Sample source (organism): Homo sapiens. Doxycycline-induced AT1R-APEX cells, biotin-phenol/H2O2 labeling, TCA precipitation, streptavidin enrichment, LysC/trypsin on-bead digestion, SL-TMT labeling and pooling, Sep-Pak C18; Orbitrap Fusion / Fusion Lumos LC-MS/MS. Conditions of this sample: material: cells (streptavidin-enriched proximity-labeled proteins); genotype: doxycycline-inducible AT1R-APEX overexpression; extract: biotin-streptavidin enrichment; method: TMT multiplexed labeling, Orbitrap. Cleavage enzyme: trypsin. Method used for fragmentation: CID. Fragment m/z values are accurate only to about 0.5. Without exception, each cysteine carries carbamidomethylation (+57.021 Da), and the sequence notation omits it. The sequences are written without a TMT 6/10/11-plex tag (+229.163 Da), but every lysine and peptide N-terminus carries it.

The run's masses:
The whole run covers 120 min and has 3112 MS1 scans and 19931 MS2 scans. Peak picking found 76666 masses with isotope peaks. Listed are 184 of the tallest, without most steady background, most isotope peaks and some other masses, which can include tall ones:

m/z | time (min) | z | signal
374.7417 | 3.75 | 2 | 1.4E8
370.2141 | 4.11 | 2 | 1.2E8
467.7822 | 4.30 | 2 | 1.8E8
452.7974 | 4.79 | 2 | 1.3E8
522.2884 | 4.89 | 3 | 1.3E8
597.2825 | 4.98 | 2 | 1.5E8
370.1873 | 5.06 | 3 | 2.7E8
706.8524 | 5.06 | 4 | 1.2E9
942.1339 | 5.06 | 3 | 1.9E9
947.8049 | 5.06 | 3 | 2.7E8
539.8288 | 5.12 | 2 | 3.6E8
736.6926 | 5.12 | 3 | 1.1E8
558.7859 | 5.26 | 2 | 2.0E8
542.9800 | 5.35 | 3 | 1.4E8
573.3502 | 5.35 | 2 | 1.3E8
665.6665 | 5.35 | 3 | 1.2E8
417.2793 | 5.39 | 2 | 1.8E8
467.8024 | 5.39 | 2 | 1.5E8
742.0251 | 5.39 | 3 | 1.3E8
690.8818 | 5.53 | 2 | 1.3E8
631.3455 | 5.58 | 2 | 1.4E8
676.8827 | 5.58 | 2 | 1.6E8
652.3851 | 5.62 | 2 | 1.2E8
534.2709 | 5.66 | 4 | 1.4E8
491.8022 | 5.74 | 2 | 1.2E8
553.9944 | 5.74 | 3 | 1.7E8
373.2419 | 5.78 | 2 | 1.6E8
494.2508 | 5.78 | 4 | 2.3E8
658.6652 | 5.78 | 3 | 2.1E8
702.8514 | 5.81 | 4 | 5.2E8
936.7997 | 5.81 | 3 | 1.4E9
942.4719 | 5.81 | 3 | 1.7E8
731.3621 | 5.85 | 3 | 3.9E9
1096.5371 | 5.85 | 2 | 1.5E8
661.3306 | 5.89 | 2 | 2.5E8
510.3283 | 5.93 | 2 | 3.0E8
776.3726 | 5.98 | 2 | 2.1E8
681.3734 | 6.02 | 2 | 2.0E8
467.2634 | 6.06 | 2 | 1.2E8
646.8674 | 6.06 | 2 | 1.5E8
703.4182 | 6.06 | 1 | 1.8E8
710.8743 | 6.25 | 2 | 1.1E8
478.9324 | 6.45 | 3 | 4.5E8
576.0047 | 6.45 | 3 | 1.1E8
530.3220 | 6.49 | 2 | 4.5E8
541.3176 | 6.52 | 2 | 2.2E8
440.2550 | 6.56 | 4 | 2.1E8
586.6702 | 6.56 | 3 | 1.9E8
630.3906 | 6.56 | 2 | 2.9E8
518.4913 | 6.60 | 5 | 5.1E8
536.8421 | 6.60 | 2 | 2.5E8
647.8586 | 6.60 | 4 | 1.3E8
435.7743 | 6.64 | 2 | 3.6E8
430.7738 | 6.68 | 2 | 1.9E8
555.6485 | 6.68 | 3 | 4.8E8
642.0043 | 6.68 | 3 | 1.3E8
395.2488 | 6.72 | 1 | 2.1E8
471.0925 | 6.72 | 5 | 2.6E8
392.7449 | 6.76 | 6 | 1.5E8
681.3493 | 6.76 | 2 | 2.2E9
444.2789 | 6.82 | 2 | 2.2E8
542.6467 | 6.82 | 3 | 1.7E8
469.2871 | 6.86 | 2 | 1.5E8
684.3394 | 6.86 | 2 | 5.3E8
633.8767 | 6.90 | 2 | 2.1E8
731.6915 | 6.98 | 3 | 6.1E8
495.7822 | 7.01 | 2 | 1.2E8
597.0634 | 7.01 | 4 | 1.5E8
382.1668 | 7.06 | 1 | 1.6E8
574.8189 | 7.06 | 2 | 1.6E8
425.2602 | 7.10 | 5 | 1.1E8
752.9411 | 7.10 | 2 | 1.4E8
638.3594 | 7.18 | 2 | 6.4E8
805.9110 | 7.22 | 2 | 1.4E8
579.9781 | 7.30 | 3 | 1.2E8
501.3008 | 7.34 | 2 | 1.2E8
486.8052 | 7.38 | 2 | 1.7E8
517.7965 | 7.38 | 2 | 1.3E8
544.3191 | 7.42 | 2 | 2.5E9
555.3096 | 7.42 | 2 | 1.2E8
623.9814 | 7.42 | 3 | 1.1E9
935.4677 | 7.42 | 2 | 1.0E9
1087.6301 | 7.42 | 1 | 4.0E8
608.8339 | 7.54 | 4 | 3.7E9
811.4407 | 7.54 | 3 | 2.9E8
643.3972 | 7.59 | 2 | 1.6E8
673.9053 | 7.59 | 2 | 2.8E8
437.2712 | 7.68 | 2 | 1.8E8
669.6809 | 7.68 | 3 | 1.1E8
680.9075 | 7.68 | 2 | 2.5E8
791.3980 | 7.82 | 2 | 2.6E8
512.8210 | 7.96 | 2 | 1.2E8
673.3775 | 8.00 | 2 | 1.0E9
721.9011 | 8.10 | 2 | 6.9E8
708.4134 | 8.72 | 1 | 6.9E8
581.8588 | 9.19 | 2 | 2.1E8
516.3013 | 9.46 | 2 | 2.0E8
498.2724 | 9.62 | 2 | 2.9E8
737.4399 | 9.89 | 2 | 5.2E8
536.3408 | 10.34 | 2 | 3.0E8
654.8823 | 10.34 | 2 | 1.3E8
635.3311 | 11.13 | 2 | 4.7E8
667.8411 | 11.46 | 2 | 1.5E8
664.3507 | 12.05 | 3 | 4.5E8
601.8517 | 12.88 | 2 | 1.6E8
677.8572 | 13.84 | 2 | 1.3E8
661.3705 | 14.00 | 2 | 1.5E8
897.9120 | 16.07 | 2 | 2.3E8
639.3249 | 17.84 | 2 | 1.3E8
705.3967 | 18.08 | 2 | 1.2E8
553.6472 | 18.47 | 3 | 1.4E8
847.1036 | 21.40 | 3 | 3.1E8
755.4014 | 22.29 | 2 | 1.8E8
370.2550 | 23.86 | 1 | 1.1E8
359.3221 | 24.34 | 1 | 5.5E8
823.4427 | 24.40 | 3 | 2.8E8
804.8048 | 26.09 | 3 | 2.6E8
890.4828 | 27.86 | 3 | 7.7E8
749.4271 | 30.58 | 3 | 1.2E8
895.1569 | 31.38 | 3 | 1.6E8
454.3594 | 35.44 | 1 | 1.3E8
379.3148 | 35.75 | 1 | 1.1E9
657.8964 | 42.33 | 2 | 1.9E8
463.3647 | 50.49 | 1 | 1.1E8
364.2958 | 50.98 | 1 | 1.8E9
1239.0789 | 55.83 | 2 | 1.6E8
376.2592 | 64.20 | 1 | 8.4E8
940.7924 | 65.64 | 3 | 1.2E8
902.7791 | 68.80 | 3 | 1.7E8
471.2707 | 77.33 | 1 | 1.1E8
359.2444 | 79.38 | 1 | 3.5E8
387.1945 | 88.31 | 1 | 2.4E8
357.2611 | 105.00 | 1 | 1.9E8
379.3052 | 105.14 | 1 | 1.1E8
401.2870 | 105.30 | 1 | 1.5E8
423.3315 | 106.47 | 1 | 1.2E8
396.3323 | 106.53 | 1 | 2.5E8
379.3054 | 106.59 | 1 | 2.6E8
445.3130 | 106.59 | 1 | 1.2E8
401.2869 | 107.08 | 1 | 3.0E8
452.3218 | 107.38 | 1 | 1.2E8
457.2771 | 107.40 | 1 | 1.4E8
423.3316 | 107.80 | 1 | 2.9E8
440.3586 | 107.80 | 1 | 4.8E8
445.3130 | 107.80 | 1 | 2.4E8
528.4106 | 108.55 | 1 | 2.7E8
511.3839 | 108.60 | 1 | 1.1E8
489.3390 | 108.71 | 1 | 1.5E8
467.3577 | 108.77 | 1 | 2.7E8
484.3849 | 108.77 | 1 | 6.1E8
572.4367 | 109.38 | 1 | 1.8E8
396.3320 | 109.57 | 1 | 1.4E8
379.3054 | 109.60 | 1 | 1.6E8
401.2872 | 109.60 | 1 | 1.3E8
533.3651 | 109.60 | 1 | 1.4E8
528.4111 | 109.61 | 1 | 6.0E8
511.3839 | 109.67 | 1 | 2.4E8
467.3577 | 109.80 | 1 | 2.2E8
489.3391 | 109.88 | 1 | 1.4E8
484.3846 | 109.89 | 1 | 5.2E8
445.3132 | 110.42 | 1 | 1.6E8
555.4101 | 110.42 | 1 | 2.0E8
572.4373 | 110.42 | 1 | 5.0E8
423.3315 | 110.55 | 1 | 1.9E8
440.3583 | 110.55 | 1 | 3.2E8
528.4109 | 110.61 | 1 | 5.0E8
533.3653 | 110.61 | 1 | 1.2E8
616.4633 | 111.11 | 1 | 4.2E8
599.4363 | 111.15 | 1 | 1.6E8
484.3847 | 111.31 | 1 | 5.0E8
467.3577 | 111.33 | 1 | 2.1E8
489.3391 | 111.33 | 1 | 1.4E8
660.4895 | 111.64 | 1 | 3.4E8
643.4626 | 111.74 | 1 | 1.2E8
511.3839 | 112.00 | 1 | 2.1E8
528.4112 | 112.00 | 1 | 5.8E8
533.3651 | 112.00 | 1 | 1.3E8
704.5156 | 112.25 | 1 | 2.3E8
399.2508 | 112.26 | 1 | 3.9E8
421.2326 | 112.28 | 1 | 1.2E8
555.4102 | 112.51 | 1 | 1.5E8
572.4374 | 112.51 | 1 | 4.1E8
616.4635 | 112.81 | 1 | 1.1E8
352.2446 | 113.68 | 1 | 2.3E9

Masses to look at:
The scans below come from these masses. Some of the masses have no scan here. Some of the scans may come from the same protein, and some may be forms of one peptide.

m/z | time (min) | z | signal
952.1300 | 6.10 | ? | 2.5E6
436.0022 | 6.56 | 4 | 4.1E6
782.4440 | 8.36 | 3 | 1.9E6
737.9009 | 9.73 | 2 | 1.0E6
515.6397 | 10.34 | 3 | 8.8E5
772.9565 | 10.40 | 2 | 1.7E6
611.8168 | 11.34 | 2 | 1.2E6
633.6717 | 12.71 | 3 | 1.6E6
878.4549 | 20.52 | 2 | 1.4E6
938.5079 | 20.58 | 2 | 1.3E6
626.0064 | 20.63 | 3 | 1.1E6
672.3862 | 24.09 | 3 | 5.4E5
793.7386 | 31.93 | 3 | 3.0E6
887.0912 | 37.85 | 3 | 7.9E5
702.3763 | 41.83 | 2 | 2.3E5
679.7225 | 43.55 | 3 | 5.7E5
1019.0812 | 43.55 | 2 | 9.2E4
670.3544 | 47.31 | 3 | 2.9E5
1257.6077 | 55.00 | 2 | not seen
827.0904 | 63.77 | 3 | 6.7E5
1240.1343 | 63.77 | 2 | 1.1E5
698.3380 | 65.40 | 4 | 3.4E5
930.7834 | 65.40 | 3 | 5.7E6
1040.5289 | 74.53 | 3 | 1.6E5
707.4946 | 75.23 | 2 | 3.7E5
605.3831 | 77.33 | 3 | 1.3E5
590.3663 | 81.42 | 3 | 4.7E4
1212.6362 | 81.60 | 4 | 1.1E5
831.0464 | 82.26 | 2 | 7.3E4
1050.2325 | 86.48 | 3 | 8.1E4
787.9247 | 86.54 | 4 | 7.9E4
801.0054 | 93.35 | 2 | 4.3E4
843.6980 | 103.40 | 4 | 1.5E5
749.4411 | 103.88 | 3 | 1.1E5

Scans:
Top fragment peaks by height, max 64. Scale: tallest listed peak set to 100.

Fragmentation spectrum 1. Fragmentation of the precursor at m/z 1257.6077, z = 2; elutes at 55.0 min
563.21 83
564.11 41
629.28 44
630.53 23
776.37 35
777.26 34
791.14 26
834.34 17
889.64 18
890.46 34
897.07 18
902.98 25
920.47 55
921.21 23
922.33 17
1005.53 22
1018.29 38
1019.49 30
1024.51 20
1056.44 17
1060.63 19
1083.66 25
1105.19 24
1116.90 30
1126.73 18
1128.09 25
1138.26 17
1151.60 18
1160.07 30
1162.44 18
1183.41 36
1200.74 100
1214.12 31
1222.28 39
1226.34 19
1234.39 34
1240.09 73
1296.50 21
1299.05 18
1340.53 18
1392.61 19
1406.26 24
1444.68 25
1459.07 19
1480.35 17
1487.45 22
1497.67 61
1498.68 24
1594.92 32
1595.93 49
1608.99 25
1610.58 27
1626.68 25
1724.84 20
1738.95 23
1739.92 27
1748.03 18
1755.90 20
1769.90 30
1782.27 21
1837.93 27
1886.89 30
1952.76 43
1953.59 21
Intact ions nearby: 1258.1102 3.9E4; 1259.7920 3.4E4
Leading candidate: AAQEFLESLNFDEIDECVR
Match probability: 99%
Annotation: y4 563.21, y4 iso1 564.11, b4 629.28, b5 776.37, y6 791.14, b6 889.64, y7 920.47, b7 or y8-NH3 1018.29, y10 1296.50, y11-NH3 1392.61, b12 1594.92, y14 1738.95, y14 iso1 1739.92

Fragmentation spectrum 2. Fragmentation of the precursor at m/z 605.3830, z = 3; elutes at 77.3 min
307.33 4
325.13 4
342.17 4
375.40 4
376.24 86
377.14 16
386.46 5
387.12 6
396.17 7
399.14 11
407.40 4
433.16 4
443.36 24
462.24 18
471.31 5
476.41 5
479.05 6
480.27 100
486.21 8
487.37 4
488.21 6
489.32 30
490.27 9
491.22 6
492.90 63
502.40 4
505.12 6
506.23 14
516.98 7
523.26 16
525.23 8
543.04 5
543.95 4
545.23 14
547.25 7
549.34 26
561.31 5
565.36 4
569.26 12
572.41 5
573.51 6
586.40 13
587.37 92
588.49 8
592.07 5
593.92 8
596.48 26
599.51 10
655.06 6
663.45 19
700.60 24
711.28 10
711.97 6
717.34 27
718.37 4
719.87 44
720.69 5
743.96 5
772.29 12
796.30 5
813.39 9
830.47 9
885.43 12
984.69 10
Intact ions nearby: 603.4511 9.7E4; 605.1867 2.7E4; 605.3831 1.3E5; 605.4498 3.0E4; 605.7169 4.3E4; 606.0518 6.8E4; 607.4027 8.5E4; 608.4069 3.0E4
Leading candidate: LAMVQLVLNNLK
Match probability: 99%
Annotation: y1 376.24, y1 iso1 377.14, b2-H2O 396.17, b6++ 443.36, y2 489.32, y2 iso1 490.27, b7++ 492.90, b3 545.23, b8++ 549.34, parent-H2O+++ 599.51, b10++ 663.45, y4 717.34, y4 iso1 718.37, b11++ 719.87, b5 772.29, y5-NH3 813.39, y5 830.47, b6 885.43

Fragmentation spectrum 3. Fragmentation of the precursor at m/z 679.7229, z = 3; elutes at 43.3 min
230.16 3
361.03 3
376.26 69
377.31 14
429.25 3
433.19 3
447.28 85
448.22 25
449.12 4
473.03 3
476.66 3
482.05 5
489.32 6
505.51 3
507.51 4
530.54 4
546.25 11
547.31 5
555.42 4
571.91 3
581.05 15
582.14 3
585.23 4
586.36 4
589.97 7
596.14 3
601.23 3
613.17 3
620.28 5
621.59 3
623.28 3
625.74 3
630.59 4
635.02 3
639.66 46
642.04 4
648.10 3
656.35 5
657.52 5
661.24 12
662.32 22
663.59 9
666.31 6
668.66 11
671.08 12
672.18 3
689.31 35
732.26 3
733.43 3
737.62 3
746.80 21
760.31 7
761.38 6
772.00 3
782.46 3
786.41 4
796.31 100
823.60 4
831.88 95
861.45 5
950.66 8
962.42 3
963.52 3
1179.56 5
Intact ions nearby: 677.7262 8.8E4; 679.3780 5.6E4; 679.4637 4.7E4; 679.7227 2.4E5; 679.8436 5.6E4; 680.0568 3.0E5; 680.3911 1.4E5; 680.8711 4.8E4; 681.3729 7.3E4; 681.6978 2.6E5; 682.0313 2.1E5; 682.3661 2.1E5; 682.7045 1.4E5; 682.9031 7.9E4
Leading candidate: ELLFETSEVVDVAK
Match probability: 99%
Annotation: y1 376.26, y1 iso1 377.31, y2 447.28, y2 iso1 448.22, y3 546.25, y3 iso1 547.31, b3 585.23, b9++ 639.66, y4 661.24, b10++ 689.31, b4 732.26, b11++ 746.80, y5 760.31, b12++ 796.31, b13++ 831.88, b5 861.45, b6 962.42

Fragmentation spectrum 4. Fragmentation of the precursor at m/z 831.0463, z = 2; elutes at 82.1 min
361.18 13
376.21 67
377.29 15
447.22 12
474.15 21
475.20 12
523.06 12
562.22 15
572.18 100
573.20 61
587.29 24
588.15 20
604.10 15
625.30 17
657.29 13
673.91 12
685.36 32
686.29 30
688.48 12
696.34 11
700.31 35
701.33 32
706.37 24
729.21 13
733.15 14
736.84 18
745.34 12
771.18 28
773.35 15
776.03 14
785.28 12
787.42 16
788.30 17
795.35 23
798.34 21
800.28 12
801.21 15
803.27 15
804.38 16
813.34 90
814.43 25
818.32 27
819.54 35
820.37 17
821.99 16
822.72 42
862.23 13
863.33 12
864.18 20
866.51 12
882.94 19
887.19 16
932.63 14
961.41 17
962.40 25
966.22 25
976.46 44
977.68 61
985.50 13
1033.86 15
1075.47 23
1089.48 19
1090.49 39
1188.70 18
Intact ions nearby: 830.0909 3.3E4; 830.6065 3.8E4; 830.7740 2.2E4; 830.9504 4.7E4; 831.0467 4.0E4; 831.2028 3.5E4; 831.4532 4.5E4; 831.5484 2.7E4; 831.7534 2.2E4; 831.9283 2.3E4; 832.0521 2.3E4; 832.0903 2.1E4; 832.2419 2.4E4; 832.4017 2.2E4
Leading candidate: MILIYLLPVK
Match probability: 99%
Annotation: b1 361.18, y1 376.21, y1 iso1 377.29, b2 474.15, y2 475.20, y3 572.18, b3 587.29, y4 685.36, b4 700.31, y5 798.34, parent-H2O++ 821.99, parent-NH3++ 822.72, y6 961.41, b6 976.46, b7 1089.48

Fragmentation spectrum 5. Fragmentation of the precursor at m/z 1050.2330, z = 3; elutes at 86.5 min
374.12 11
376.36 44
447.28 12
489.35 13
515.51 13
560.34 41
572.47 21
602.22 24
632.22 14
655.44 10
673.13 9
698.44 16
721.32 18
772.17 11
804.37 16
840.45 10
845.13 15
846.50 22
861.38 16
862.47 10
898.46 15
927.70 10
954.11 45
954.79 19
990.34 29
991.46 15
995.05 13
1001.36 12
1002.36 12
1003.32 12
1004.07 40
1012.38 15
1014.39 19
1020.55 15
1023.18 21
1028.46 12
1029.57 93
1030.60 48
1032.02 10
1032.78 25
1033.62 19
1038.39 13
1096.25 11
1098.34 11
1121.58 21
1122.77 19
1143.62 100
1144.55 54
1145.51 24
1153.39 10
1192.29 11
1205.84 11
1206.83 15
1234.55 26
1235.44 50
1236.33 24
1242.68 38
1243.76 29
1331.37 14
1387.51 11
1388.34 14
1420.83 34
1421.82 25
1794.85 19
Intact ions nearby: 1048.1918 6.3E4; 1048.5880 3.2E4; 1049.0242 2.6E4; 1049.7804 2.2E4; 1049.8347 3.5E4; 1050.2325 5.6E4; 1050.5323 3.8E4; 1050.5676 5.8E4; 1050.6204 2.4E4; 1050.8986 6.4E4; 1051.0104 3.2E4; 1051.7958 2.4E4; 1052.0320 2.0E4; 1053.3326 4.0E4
Leading candidate: LLEIYEMLGEEEDIVNPSNELIK
Match probability: 99%
Annotation: y1 376.36, y2 489.35, y7++ 515.51, y8++ 572.47, y3 602.22, b4 698.44, b5 861.38, b5 iso1 862.47, b14++ 954.11, b6 990.34, b6 iso1 991.46, y16++ 1014.39, y7 1029.57, y7 iso1 1030.60, b7 1121.58, b7 iso1 1122.77, y8 1143.62, b8 1234.55, y9 1242.68, y9 iso1 1243.76, b22++ 1387.51, b10 1420.83, b10 iso1 1421.82

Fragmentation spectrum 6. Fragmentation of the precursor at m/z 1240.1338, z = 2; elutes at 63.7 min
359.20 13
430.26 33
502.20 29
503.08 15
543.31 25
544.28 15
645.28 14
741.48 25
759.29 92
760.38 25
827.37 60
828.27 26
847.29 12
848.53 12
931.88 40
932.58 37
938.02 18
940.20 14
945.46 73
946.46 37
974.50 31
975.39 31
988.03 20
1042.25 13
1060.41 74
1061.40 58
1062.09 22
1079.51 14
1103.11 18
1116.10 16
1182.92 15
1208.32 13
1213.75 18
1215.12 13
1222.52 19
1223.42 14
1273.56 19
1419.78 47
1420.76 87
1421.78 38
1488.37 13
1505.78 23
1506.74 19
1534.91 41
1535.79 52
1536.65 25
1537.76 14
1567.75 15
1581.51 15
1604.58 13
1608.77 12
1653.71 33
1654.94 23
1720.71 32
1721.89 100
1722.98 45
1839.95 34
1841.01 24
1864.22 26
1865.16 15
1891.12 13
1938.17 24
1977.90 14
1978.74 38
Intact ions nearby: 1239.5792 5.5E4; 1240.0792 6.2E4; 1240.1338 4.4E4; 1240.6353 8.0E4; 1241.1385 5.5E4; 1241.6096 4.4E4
Leading candidate: EALTDADDFGLQFPLDLDVR
Match probability: 90%
Annotation: b1 359.20, b2 430.26, y4 502.20, b3 543.31, b5-H2O 741.48, b5 759.29, b5 iso1 760.38, y7 827.37, y7 iso1 828.27, b7 945.46, b7 iso1 946.46, y8 974.50, b8-H2O 1042.25, b8 1060.41, b8 iso1 1061.40, y12 1419.78, b12 1505.78, b12 iso1 1506.74, y13 1534.91, y15 1720.71, b16 1977.90

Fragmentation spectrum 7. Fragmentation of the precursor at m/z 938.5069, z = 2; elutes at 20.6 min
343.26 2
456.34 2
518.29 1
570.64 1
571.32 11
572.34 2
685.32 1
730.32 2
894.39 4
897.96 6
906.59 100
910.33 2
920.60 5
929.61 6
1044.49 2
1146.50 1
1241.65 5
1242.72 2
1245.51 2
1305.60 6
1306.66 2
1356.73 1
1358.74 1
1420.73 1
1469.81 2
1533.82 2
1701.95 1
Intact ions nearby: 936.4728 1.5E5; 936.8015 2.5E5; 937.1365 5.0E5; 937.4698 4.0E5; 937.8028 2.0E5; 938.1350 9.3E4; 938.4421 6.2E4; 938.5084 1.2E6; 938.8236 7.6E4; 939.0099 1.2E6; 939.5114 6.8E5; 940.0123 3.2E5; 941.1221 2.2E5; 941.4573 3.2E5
Leading candidate: IIDNM(ox)GQEVITLER
Match probability: 99%
Annotation: b1 343.26, b2 456.34, y4 518.29, b3 571.32, b3 iso1 572.34, y6 730.32, parent-H2O++ 929.61, b8 1146.50, y11 1305.60, y11 iso1 1306.66, b10 1358.74, b13 1701.95

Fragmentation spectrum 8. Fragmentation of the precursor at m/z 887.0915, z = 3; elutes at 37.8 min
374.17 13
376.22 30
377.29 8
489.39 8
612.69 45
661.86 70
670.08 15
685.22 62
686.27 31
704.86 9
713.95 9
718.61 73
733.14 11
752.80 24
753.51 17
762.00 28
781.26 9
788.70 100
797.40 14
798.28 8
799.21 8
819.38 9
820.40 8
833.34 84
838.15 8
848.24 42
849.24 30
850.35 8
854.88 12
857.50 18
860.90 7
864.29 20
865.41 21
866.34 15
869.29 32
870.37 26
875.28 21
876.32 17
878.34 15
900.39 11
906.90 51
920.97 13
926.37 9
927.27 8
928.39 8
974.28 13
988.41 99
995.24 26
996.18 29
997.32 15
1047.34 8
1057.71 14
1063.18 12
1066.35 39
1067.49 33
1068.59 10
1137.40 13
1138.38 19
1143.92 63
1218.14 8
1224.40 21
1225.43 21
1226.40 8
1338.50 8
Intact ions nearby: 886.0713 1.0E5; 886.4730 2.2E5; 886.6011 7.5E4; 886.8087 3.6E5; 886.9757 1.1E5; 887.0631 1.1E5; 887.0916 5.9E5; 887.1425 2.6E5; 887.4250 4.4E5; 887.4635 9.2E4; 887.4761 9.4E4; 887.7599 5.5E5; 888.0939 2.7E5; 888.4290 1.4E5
Leading candidate: HGEEVTPEDVLSAAM(ox)YPDVFAH
Match probability: 90%
Annotation: y3 374.17, y11++ 612.69, b10++ 661.86, y6 685.22, y6 iso1 686.27, b11++ or y13++ 718.61, b12-H2O++ 752.80, b12++ 762.00, b5 781.26, b13++ 797.40, b14++ 833.34, y7 848.24, b6-H2O 864.29, b15++ 906.90, b16++ 988.41, y8 995.24, y9 1066.35, y9 iso1 1067.49, y10 1137.40, b19++ 1143.92, y11 1224.40

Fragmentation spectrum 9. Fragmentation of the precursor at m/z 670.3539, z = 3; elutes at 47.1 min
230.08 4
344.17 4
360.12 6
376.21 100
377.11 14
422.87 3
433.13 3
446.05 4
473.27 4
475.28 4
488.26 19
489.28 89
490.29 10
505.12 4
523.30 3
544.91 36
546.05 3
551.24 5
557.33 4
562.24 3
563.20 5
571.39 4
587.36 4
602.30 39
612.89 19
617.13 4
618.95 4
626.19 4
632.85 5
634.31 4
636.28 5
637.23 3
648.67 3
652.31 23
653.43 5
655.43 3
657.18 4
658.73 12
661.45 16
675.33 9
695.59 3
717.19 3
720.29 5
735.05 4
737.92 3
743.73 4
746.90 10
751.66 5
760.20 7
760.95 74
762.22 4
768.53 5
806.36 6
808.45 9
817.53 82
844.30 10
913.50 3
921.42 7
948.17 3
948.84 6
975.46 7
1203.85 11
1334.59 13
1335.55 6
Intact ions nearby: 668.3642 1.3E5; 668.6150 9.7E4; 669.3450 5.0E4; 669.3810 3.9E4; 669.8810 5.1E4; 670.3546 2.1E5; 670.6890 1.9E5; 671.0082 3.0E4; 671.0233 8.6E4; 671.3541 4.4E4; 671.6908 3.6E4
Leading candidate: VEEEQMLDMWIK
Match probability: 99%
Annotation: y1 376.21, y1 iso1 377.11, b6++ 488.26, y2 489.28, y2 iso1 490.29, b7++ 544.91, b3 587.36, b8++ 602.30, b9-H2O++ 658.73, y3 675.33, b10++ 760.95, y4 806.36, b11-H2O++ 808.45, b11++ 817.53, b5 844.30, y5 921.42, b6 975.46, b9 1334.59, b9 iso1 1335.55

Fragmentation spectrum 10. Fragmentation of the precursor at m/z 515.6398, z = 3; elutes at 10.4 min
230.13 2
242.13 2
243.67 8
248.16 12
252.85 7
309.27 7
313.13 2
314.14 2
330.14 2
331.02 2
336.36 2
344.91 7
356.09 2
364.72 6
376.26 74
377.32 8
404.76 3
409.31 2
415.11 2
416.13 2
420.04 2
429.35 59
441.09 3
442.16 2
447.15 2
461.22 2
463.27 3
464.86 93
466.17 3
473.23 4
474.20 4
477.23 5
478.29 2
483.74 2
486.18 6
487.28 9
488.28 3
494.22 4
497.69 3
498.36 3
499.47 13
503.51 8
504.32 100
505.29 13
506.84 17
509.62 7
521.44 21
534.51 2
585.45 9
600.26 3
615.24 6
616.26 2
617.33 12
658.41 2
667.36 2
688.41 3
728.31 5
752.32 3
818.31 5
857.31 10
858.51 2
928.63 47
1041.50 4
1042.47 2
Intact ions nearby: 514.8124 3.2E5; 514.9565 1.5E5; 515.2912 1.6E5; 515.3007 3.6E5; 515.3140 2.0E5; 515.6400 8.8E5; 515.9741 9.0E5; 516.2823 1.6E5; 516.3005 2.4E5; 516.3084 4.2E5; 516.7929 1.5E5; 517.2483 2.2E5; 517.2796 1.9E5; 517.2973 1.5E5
Leading candidate: QQELEALQK
Match probability: 99%
Annotation: b2++ or y2-H2O++ 243.67, a1 330.14, b4++ 364.72, y1 376.26, y1 iso1 377.32, y5++ 409.31, b5++ 429.35, b6++ 464.86, b2 486.18, y2-NH3 487.28, y2-NH3 iso1 488.28, y2 504.32, y2 iso1 505.29, b7++ or y7-H2O++ 521.44, b8++ or y8-H2O++ 585.45, b3 615.24, b3 iso1 616.26, y3 617.33, y4 688.41, b4 728.31, b5 857.31, b5 iso1 858.51, b7 1041.50

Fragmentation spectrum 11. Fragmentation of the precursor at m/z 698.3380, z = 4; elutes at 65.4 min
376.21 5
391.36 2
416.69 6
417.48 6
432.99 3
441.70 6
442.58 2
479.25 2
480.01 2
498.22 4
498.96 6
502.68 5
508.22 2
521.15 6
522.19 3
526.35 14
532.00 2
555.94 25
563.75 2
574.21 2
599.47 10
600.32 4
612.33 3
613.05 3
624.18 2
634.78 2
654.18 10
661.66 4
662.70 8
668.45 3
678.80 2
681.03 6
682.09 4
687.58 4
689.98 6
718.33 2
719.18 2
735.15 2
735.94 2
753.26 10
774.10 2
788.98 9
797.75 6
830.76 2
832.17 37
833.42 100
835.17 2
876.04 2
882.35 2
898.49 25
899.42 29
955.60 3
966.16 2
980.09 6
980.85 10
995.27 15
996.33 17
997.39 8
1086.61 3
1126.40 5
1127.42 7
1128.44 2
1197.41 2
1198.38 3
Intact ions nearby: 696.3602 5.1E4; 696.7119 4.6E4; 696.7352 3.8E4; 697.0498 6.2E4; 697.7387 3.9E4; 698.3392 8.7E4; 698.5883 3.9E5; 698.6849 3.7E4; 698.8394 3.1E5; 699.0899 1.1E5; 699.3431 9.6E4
Leading candidate: HGEEVTPEDVLSAAMYPDVFAHF
Match probability: 99%
Annotation: y4 521.15, y10++ 599.47, a4 654.18, y7 832.17, b6 882.35, b15++ 898.49, y8 995.27, y18-H2O++ 996.33, y9 1126.40

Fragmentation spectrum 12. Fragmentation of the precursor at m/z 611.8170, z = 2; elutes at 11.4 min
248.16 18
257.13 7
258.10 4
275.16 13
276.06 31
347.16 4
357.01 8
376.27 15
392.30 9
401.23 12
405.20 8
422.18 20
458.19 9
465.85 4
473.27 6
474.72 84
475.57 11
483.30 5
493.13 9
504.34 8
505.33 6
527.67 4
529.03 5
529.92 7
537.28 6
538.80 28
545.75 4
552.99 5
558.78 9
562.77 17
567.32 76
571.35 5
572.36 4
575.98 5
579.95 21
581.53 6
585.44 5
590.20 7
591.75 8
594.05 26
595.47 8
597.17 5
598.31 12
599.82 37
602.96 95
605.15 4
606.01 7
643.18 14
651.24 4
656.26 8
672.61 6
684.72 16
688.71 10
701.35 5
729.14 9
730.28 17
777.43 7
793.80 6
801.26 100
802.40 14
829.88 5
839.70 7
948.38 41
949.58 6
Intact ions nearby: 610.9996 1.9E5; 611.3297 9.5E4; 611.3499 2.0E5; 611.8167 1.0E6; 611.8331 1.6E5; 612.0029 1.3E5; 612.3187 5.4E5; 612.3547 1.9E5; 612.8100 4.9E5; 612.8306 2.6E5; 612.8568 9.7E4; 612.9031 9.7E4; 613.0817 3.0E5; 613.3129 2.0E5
Leading candidate: LDNASAFQGA
Match probability: 99%
Annotation: y3 275.16, y4 422.18, b2 458.19, y5 493.13, y6 579.95, parent-H2O++ 602.96, b4 643.18, y7 651.24, b5 730.28, b6 801.26, b6 iso1 802.40, b7 948.38

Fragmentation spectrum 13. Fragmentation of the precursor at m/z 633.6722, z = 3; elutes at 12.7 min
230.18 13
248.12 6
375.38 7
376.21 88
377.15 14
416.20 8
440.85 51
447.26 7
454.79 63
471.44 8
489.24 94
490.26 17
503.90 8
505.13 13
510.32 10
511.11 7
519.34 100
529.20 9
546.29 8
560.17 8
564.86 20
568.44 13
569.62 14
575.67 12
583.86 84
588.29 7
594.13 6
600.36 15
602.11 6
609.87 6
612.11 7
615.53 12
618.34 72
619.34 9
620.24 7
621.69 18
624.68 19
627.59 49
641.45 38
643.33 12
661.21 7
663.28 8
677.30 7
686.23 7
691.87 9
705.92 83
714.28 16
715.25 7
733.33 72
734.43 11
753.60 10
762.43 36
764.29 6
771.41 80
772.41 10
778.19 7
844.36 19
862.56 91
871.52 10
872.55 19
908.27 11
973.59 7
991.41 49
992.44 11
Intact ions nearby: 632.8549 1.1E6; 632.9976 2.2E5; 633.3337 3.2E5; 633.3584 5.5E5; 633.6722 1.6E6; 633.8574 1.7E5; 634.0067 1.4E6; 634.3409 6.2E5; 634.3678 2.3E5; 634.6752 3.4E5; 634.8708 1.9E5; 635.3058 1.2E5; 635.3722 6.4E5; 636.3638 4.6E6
Leading candidate: WINAGHEEDELK
Match probability: 99%
Annotation: y1 376.21, y1 iso1 377.15, b1 416.20, b6++ 454.79, y2 489.24, y2 iso1 490.26, b7-H2O++ 510.32, b7++ 519.34, b2 529.20, y7++ 564.86, b8++ 583.86, y3-H2O 600.36, y3 618.34, y3 iso1 619.34, parent-H2O+++ 627.59, b9++ 641.45, b3 643.33, b10++ 705.92, b4 714.28, y4 733.33, y4 iso1 734.43, b11++ 762.43, b5 771.41, b5 iso1 772.41, y5-H2O 844.36, y5 862.56, y6 991.41, y6 iso1 992.44

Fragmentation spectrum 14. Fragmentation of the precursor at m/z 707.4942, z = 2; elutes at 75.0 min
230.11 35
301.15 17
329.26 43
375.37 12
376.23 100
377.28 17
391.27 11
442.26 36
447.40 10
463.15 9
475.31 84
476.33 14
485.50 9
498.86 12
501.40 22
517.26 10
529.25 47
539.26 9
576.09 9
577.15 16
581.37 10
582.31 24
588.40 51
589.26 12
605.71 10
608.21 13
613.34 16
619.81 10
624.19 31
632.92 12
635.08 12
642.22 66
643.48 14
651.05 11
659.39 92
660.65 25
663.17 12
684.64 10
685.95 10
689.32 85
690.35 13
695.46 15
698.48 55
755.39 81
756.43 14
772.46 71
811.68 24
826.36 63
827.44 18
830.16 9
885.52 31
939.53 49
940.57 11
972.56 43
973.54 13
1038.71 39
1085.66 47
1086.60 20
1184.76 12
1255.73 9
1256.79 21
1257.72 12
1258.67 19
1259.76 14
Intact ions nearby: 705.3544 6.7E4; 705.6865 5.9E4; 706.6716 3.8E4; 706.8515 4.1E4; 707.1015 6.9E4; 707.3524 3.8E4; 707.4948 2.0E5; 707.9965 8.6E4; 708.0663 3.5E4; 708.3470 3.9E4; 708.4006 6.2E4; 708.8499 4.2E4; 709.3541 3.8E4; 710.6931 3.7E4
Leading candidate: VLSLLALVK
Match probability: 99%
Annotation: a1 301.15, b1 329.26, y1 376.23, y1 iso1 377.28, b2 442.26, y2 475.31, y2 iso1 476.33, a3 501.40, b3 529.25, y3 588.40, y3 iso1 589.26, b4 642.22, y4 659.39, parent-H2O++ 698.48, b5 755.39, b5 iso1 756.43, y5 772.46, b6 826.36, b6 iso1 827.44, y6 885.52, b7 939.53, b7 iso1 940.57, y7 972.56, y7 iso1 973.54, b8 1038.71, y8 1085.66, y8 iso1 1086.60

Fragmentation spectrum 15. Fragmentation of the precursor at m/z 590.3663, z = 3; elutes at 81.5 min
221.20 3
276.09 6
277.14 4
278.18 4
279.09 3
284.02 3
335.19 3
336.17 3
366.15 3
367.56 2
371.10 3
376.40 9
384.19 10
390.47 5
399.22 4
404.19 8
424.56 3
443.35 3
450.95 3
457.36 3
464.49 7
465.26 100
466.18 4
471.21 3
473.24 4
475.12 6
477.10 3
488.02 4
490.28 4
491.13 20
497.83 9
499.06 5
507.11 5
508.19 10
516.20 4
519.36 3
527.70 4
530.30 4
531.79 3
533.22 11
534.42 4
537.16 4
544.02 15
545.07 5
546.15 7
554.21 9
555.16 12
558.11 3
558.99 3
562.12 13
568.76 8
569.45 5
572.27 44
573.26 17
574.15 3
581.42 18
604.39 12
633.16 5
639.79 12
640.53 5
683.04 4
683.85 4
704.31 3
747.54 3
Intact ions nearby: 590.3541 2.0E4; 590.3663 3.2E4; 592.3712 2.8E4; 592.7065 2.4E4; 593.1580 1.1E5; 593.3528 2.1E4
Leading candidate: LLLLLGAAAAAASQTR
Match probability: 90%
Annotation: y2 276.09, y3 404.19, y4 491.13, b8++ 497.83, b9++ 533.22, y12++ or y5-H2O 544.02, y5 562.12, b10++ 568.76, b11++ 604.39, y6 633.16, b12++ 639.79, y7 704.31

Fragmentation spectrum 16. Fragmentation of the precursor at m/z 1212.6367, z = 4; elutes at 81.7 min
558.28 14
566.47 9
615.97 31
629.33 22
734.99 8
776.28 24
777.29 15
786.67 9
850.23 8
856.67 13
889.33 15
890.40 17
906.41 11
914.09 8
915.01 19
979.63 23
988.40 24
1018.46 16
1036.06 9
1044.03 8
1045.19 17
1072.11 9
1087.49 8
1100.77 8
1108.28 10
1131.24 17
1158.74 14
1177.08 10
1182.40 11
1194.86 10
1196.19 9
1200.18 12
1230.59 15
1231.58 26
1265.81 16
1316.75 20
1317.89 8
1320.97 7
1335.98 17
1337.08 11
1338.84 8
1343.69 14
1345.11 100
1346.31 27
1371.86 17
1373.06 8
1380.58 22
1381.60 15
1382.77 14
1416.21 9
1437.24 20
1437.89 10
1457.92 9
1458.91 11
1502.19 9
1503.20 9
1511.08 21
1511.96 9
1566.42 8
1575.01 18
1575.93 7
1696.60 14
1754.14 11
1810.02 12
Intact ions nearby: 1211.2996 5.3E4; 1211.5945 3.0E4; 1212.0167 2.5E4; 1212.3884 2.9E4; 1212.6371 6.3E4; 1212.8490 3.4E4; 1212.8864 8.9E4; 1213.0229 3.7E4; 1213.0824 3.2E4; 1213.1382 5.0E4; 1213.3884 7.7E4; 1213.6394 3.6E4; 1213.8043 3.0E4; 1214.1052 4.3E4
Leading candidate: TNIAFLQNVLNNQQFLAGTVDTQFIDENPELFQLRPAQNR picked at isotope +1
Match probability: 75%
Annotation: b3 558.28, b9++ 615.97, b4 629.33, y12++ 734.99, b5 776.28, b5 iso1 777.29, b13++ 850.23, b6 889.33, y15++ 914.09, y17++ or y27-H2O+++ 1044.03, b9 1230.59, y21++ 1265.81, b22++ 1316.75, b10 1343.69, y23++ 1345.11, b23++ or y24++ 1380.58, b25++ 1511.08

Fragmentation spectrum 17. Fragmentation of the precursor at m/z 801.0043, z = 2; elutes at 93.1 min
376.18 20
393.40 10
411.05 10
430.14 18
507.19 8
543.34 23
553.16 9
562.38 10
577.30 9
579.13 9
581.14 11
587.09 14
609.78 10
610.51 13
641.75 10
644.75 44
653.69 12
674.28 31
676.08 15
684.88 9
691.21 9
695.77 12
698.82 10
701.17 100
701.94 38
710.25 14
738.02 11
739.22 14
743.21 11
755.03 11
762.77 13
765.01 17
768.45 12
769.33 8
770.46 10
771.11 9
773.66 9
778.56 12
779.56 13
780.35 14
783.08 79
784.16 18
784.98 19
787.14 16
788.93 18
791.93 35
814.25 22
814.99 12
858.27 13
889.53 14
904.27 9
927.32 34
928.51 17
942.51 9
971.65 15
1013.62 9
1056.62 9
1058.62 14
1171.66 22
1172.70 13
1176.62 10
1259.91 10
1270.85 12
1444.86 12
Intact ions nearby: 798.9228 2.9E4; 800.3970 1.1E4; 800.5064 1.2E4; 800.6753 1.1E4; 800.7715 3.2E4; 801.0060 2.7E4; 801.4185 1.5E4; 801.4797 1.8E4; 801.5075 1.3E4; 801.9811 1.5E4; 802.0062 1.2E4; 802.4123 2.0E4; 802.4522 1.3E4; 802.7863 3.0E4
Leading candidate: TVLMIAIQLITR
Match probability: 99%
Annotation: b2 430.14, b3 543.34, b4 674.28, y6 743.21, parent-H2O++ 791.93, y7 814.25, b6 858.27, y8 927.32, y8 iso1 928.51, b7 971.65, y9 1058.62, y10 1171.66, y10 iso1 1172.70, y11 1270.85

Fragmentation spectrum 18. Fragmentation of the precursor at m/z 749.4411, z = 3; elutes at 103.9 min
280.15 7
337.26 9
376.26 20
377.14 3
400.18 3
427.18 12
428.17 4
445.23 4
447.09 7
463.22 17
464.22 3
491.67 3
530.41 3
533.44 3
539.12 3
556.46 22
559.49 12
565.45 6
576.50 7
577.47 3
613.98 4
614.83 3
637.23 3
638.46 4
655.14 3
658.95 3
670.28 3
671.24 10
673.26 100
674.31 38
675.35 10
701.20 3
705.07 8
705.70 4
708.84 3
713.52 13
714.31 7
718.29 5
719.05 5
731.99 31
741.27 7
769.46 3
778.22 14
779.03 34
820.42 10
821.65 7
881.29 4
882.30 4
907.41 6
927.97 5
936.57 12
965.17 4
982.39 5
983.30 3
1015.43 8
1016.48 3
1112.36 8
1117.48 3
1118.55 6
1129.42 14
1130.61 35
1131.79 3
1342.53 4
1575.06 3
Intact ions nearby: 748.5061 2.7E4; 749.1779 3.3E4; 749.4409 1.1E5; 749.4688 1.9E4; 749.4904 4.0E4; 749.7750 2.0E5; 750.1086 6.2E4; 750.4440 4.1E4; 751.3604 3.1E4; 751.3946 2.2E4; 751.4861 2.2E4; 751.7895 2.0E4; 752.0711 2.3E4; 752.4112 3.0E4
Leading candidate: FFMLLTFPLSFPISK
Match probability: 99%
Annotation: y4++ 337.26, y1 376.26, y2-H2O 445.23, y2 463.22, y2 iso1 464.22, b7-H2O++ 556.46, y8++ 559.49, b7++ 565.45, y3 576.50, y3 iso1 577.47, b8++ 613.98, b3-H2O 637.23, b3 655.14, b9++ 670.28, y4 673.26, y4 iso1 674.31, b10-H2O++ 705.07, b11-H2O++ 778.22, y5 820.42, b5 881.29, y6 907.41, b6 982.39, b6 iso1 983.30, y8 1117.48, b7 1129.42

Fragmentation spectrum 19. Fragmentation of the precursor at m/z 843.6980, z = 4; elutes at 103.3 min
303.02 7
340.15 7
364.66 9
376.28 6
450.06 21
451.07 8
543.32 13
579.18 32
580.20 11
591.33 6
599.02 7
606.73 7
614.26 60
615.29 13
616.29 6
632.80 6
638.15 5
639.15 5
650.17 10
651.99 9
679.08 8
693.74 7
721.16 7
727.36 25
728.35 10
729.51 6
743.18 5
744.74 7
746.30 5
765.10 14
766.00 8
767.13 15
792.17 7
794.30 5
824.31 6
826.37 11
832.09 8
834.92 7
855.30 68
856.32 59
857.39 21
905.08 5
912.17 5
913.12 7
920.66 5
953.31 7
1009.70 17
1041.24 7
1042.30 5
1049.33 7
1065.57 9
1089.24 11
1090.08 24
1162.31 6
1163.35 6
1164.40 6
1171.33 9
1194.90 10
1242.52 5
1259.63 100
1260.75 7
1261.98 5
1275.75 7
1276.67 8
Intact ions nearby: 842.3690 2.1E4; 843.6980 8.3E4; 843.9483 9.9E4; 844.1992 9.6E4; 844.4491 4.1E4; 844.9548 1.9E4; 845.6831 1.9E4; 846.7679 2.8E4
Leading candidate: LAEALQPELPLELGEAILAEEFDAEFQR picked at isotope +1
Match probability: 90%
Annotation: y2 303.02, y3 450.06, y3 iso1 451.07, b3 543.32, y4 579.18, y4 iso1 580.20, b4 614.26, b4 iso1 615.29, y5 650.17, b5 727.36, b5 iso1 728.35, y6 765.10, y6 iso1 766.00, b6 855.30, y7 912.17, y8 1041.24, y8 iso1 1042.30, b18++ 1065.57, y19++ 1089.24

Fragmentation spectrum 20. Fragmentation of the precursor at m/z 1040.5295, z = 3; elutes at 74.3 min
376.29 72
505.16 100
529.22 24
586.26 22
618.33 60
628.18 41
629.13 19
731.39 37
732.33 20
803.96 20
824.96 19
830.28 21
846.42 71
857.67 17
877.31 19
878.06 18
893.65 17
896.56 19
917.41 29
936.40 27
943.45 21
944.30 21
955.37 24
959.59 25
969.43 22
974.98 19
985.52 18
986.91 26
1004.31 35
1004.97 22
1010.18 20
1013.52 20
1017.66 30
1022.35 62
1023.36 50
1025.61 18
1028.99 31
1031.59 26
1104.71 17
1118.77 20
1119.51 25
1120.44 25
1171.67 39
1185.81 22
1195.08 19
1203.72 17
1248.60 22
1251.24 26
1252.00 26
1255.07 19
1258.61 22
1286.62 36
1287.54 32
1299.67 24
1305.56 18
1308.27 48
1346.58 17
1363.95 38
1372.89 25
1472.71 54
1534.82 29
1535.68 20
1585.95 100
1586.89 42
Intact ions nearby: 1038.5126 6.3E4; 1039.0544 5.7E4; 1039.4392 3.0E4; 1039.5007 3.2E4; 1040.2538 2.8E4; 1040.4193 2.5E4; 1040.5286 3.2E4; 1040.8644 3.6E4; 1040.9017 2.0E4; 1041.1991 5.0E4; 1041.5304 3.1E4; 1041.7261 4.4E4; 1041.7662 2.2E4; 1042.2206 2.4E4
Leading candidate: EGLVWEDIDWIDNGECLDLIEK
Match probability: 99%
Annotation: y1 376.29, y2 505.16, b3 529.22, y3 618.33, b4 628.18, b4 iso1 629.13, y4 731.39, y4 iso1 732.33, y5 846.42, y13++ 917.41, b14++ 936.40, b6 943.45, y6 959.59, y14++ 974.98, y15++ 1031.59, y7 1119.51, b8 1171.67, b18++ 1195.08, y8 1248.60, a9 1258.61, b9 1286.62, b9 iso1 1287.54, y9 1305.56, b20++ 1308.27, b21-H2O++ 1363.95, b21++ or y21-NH3++ 1372.89, b10 1472.71, y11 1534.82, y11 iso1 1535.68, b11 1585.95, b11 iso1 1586.89

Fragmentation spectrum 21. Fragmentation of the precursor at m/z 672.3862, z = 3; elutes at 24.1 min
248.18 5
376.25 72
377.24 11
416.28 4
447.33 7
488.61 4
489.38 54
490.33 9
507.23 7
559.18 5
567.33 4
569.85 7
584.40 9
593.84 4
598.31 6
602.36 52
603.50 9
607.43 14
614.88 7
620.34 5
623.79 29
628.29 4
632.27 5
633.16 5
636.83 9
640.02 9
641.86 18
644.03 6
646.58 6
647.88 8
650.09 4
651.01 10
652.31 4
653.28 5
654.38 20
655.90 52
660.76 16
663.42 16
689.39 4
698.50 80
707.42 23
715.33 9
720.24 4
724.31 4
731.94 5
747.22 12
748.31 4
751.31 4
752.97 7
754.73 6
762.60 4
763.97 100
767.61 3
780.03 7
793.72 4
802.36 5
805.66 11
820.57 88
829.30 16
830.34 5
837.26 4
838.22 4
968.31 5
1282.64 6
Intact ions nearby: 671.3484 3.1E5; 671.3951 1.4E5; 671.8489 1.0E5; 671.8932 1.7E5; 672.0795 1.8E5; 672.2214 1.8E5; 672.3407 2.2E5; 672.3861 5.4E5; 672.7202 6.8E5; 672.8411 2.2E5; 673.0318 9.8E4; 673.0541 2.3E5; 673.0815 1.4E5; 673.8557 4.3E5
Leading candidate: GIDANEPTEGSILLK
Match probability: 99%
Annotation: y1 376.25, y1 iso1 377.24, y2 489.38, y2 iso1 490.33, b9-H2O++ 569.85, y3-H2O 584.40, y9++ 593.84, b10-H2O++ 598.31, y3 602.36, y3 iso1 603.50, b10++ 607.43, b11-H2O++ 641.86, b11++ 651.01, b12-H2O++ or y4-NH3 698.50, b12++ 707.42, y4 or y11++ 715.33, b13++ 763.97, y5 802.36, b14++ 820.57, b6 829.30, b6 iso1 830.34, b11-H2O 1282.64

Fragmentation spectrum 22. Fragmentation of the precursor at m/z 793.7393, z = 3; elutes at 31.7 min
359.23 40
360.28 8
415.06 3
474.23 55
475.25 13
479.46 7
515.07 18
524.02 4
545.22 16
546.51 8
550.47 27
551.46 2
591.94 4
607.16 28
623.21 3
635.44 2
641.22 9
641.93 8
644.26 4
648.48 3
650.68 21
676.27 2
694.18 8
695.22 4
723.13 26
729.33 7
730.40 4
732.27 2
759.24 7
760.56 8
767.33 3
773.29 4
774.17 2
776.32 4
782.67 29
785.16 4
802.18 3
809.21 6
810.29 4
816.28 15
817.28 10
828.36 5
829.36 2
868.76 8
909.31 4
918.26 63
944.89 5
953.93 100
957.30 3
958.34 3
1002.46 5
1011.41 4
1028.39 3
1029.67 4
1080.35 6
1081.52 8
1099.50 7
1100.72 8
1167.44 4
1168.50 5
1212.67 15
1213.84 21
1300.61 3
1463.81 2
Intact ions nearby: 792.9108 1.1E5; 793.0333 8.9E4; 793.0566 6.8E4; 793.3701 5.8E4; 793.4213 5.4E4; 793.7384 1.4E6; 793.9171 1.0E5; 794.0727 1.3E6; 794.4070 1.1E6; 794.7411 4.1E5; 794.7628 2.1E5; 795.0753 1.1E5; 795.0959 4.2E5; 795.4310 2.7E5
Leading candidate: AGSAGGVVEAAISYTGDVADPSR
Match probability: 99%
Annotation: y3 359.23, y3 iso1 360.28, y4 474.23, y4 iso1 475.25, b10++ 515.07, y5 545.22, b11++ 550.47, b12++ 607.16, y12++ or b13-H2O++ 641.22, y6 644.26, b13++ 650.68, y13++ 676.27, b14-H2O++ 723.13, b7 729.33, b7 iso1 730.40, y15++ 776.32, b15++ 782.67, y8 816.28, y8 iso1 817.28, b8 828.36, b8 iso1 829.36, b17++ 868.76, b18++ 918.26, b19++ 953.93, b11-H2O 1081.52, b11 1099.50, y11 1167.44, b12 1212.67

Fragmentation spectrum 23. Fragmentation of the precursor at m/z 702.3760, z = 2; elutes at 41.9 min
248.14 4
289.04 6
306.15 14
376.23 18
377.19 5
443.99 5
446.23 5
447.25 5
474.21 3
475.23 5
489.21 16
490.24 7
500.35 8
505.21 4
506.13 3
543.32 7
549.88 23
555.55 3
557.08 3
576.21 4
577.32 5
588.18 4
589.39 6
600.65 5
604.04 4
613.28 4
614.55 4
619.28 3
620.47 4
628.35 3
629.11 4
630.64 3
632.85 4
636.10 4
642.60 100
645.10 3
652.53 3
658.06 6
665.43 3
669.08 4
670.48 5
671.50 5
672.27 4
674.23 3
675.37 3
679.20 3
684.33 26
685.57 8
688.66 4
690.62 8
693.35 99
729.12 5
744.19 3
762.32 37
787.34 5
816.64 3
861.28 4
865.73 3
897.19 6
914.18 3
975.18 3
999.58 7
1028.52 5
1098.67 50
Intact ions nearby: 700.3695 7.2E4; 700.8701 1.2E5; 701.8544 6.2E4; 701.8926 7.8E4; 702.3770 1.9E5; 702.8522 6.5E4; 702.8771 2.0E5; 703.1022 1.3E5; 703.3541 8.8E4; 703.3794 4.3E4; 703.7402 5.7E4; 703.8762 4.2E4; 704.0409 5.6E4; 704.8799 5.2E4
Leading candidate: EAIVPMEVWT
Match probability: 98%
Annotation: y2 306.15, b3 543.32, b4 642.60, parent-H2O++ 693.35, y6 762.32, b7 999.58, b8 1098.67

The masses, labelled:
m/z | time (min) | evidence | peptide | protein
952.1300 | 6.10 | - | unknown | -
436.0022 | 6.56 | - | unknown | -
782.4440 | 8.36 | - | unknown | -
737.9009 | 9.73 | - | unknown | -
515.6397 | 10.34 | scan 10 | QQELEALQK | MYO10
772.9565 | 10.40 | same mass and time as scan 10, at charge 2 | QQELEALQK | MYO10
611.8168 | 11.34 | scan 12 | LDNASAFQGA | PC
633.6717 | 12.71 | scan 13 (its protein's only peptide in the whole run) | WINAGHEEDELK | MARK3 (rests on one peptide)
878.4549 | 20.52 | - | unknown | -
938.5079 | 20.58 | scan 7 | IIDNM(ox)GQEVITLER | PLSCR1
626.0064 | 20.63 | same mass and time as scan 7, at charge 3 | IIDNM(ox)GQEVITLER | PLSCR1
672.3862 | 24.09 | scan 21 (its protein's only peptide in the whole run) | GIDANEPTEGSILLK | SLC9B2 (rests on one peptide)
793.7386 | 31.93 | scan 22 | AGSAGGVVEAAISYTGDVADPSR | PC
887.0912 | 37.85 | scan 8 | HGEEVTPEDVLSAAM(ox)YPDVFAH | PC
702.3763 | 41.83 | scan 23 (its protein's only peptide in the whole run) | EAIVPMEVWT | PLD1 (rests on one peptide)
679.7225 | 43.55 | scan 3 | ELLFETSEVVDVAK | MYO10
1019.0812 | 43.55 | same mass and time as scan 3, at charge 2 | ELLFETSEVVDVAK | MYO10
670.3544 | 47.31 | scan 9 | VEEEQMLDMWIK | MYO10
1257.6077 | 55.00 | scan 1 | AAQEFLESLNFDEIDECVR | MYO10
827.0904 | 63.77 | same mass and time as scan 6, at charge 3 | EALTDADDFGLQFPLDLDVR | PLSCR3
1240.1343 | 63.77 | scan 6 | EALTDADDFGLQFPLDLDVR | PLSCR3
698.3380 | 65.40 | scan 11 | HGEEVTPEDVLSAAMYPDVFAHF | PC
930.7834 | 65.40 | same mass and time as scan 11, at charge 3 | HGEEVTPEDVLSAAMYPDVFAHF | PC
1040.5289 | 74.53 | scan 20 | EGLVWEDIDWIDNGECLDLIEK | MYO10
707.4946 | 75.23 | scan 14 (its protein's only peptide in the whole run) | VLSLLALVK | PSME2 (rests on one peptide)
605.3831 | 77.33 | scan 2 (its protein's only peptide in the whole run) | LAMVQLVLNNLK | DMXL1 (rests on one peptide)
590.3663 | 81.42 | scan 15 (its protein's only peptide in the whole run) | LLLLLGAAAAAASQTR | GRSF1 (rests on one peptide)
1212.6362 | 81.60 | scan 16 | TNIAFLQNVLNNQQFLAGTVDTQFIDENPELFQLRPAQNR picked at isotope +1 (uncertain) | PC, if the peptide is right
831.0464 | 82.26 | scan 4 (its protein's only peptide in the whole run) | MILIYLLPVK | PCID2 (rests on one peptide)
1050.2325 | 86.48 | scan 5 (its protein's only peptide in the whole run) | LLEIYEMLGEEEDIVNPSNELIK | FGD4 (rests on one peptide)
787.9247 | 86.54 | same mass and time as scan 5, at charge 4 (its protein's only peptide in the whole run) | LLEIYEMLGEEEDIVNPSNELIK | FGD4 (rests on one peptide)
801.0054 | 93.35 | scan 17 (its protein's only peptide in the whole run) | TVLMIAIQLITR | CSNK1G2 (rests on one peptide)
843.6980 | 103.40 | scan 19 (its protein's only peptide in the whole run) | LAEALQPELPLELGEAILAEEFDAEFQR picked at isotope +1 | SELENOO (rests on one peptide)
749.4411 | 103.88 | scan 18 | FFMLLTFPLSFPISK | CNNM4

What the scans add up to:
- Scans 1, 3, 9, 10 and 20: 5 peptides of Unconventional myosin-X (MYO10, Q9HD67). These scans cover residues 477-498, 859-867, 937-955, 1903-1914 and 2018-2031 of its 2058 residues.
- Scans 8, 11, 12 and 22: 4 peptides of Pyruvate carboxylase, mitochondrial (PC, P11498). These scans cover residues 407-416, 693-715 and 998-1020 of its 1178 residues. Scan 16 may belong here too.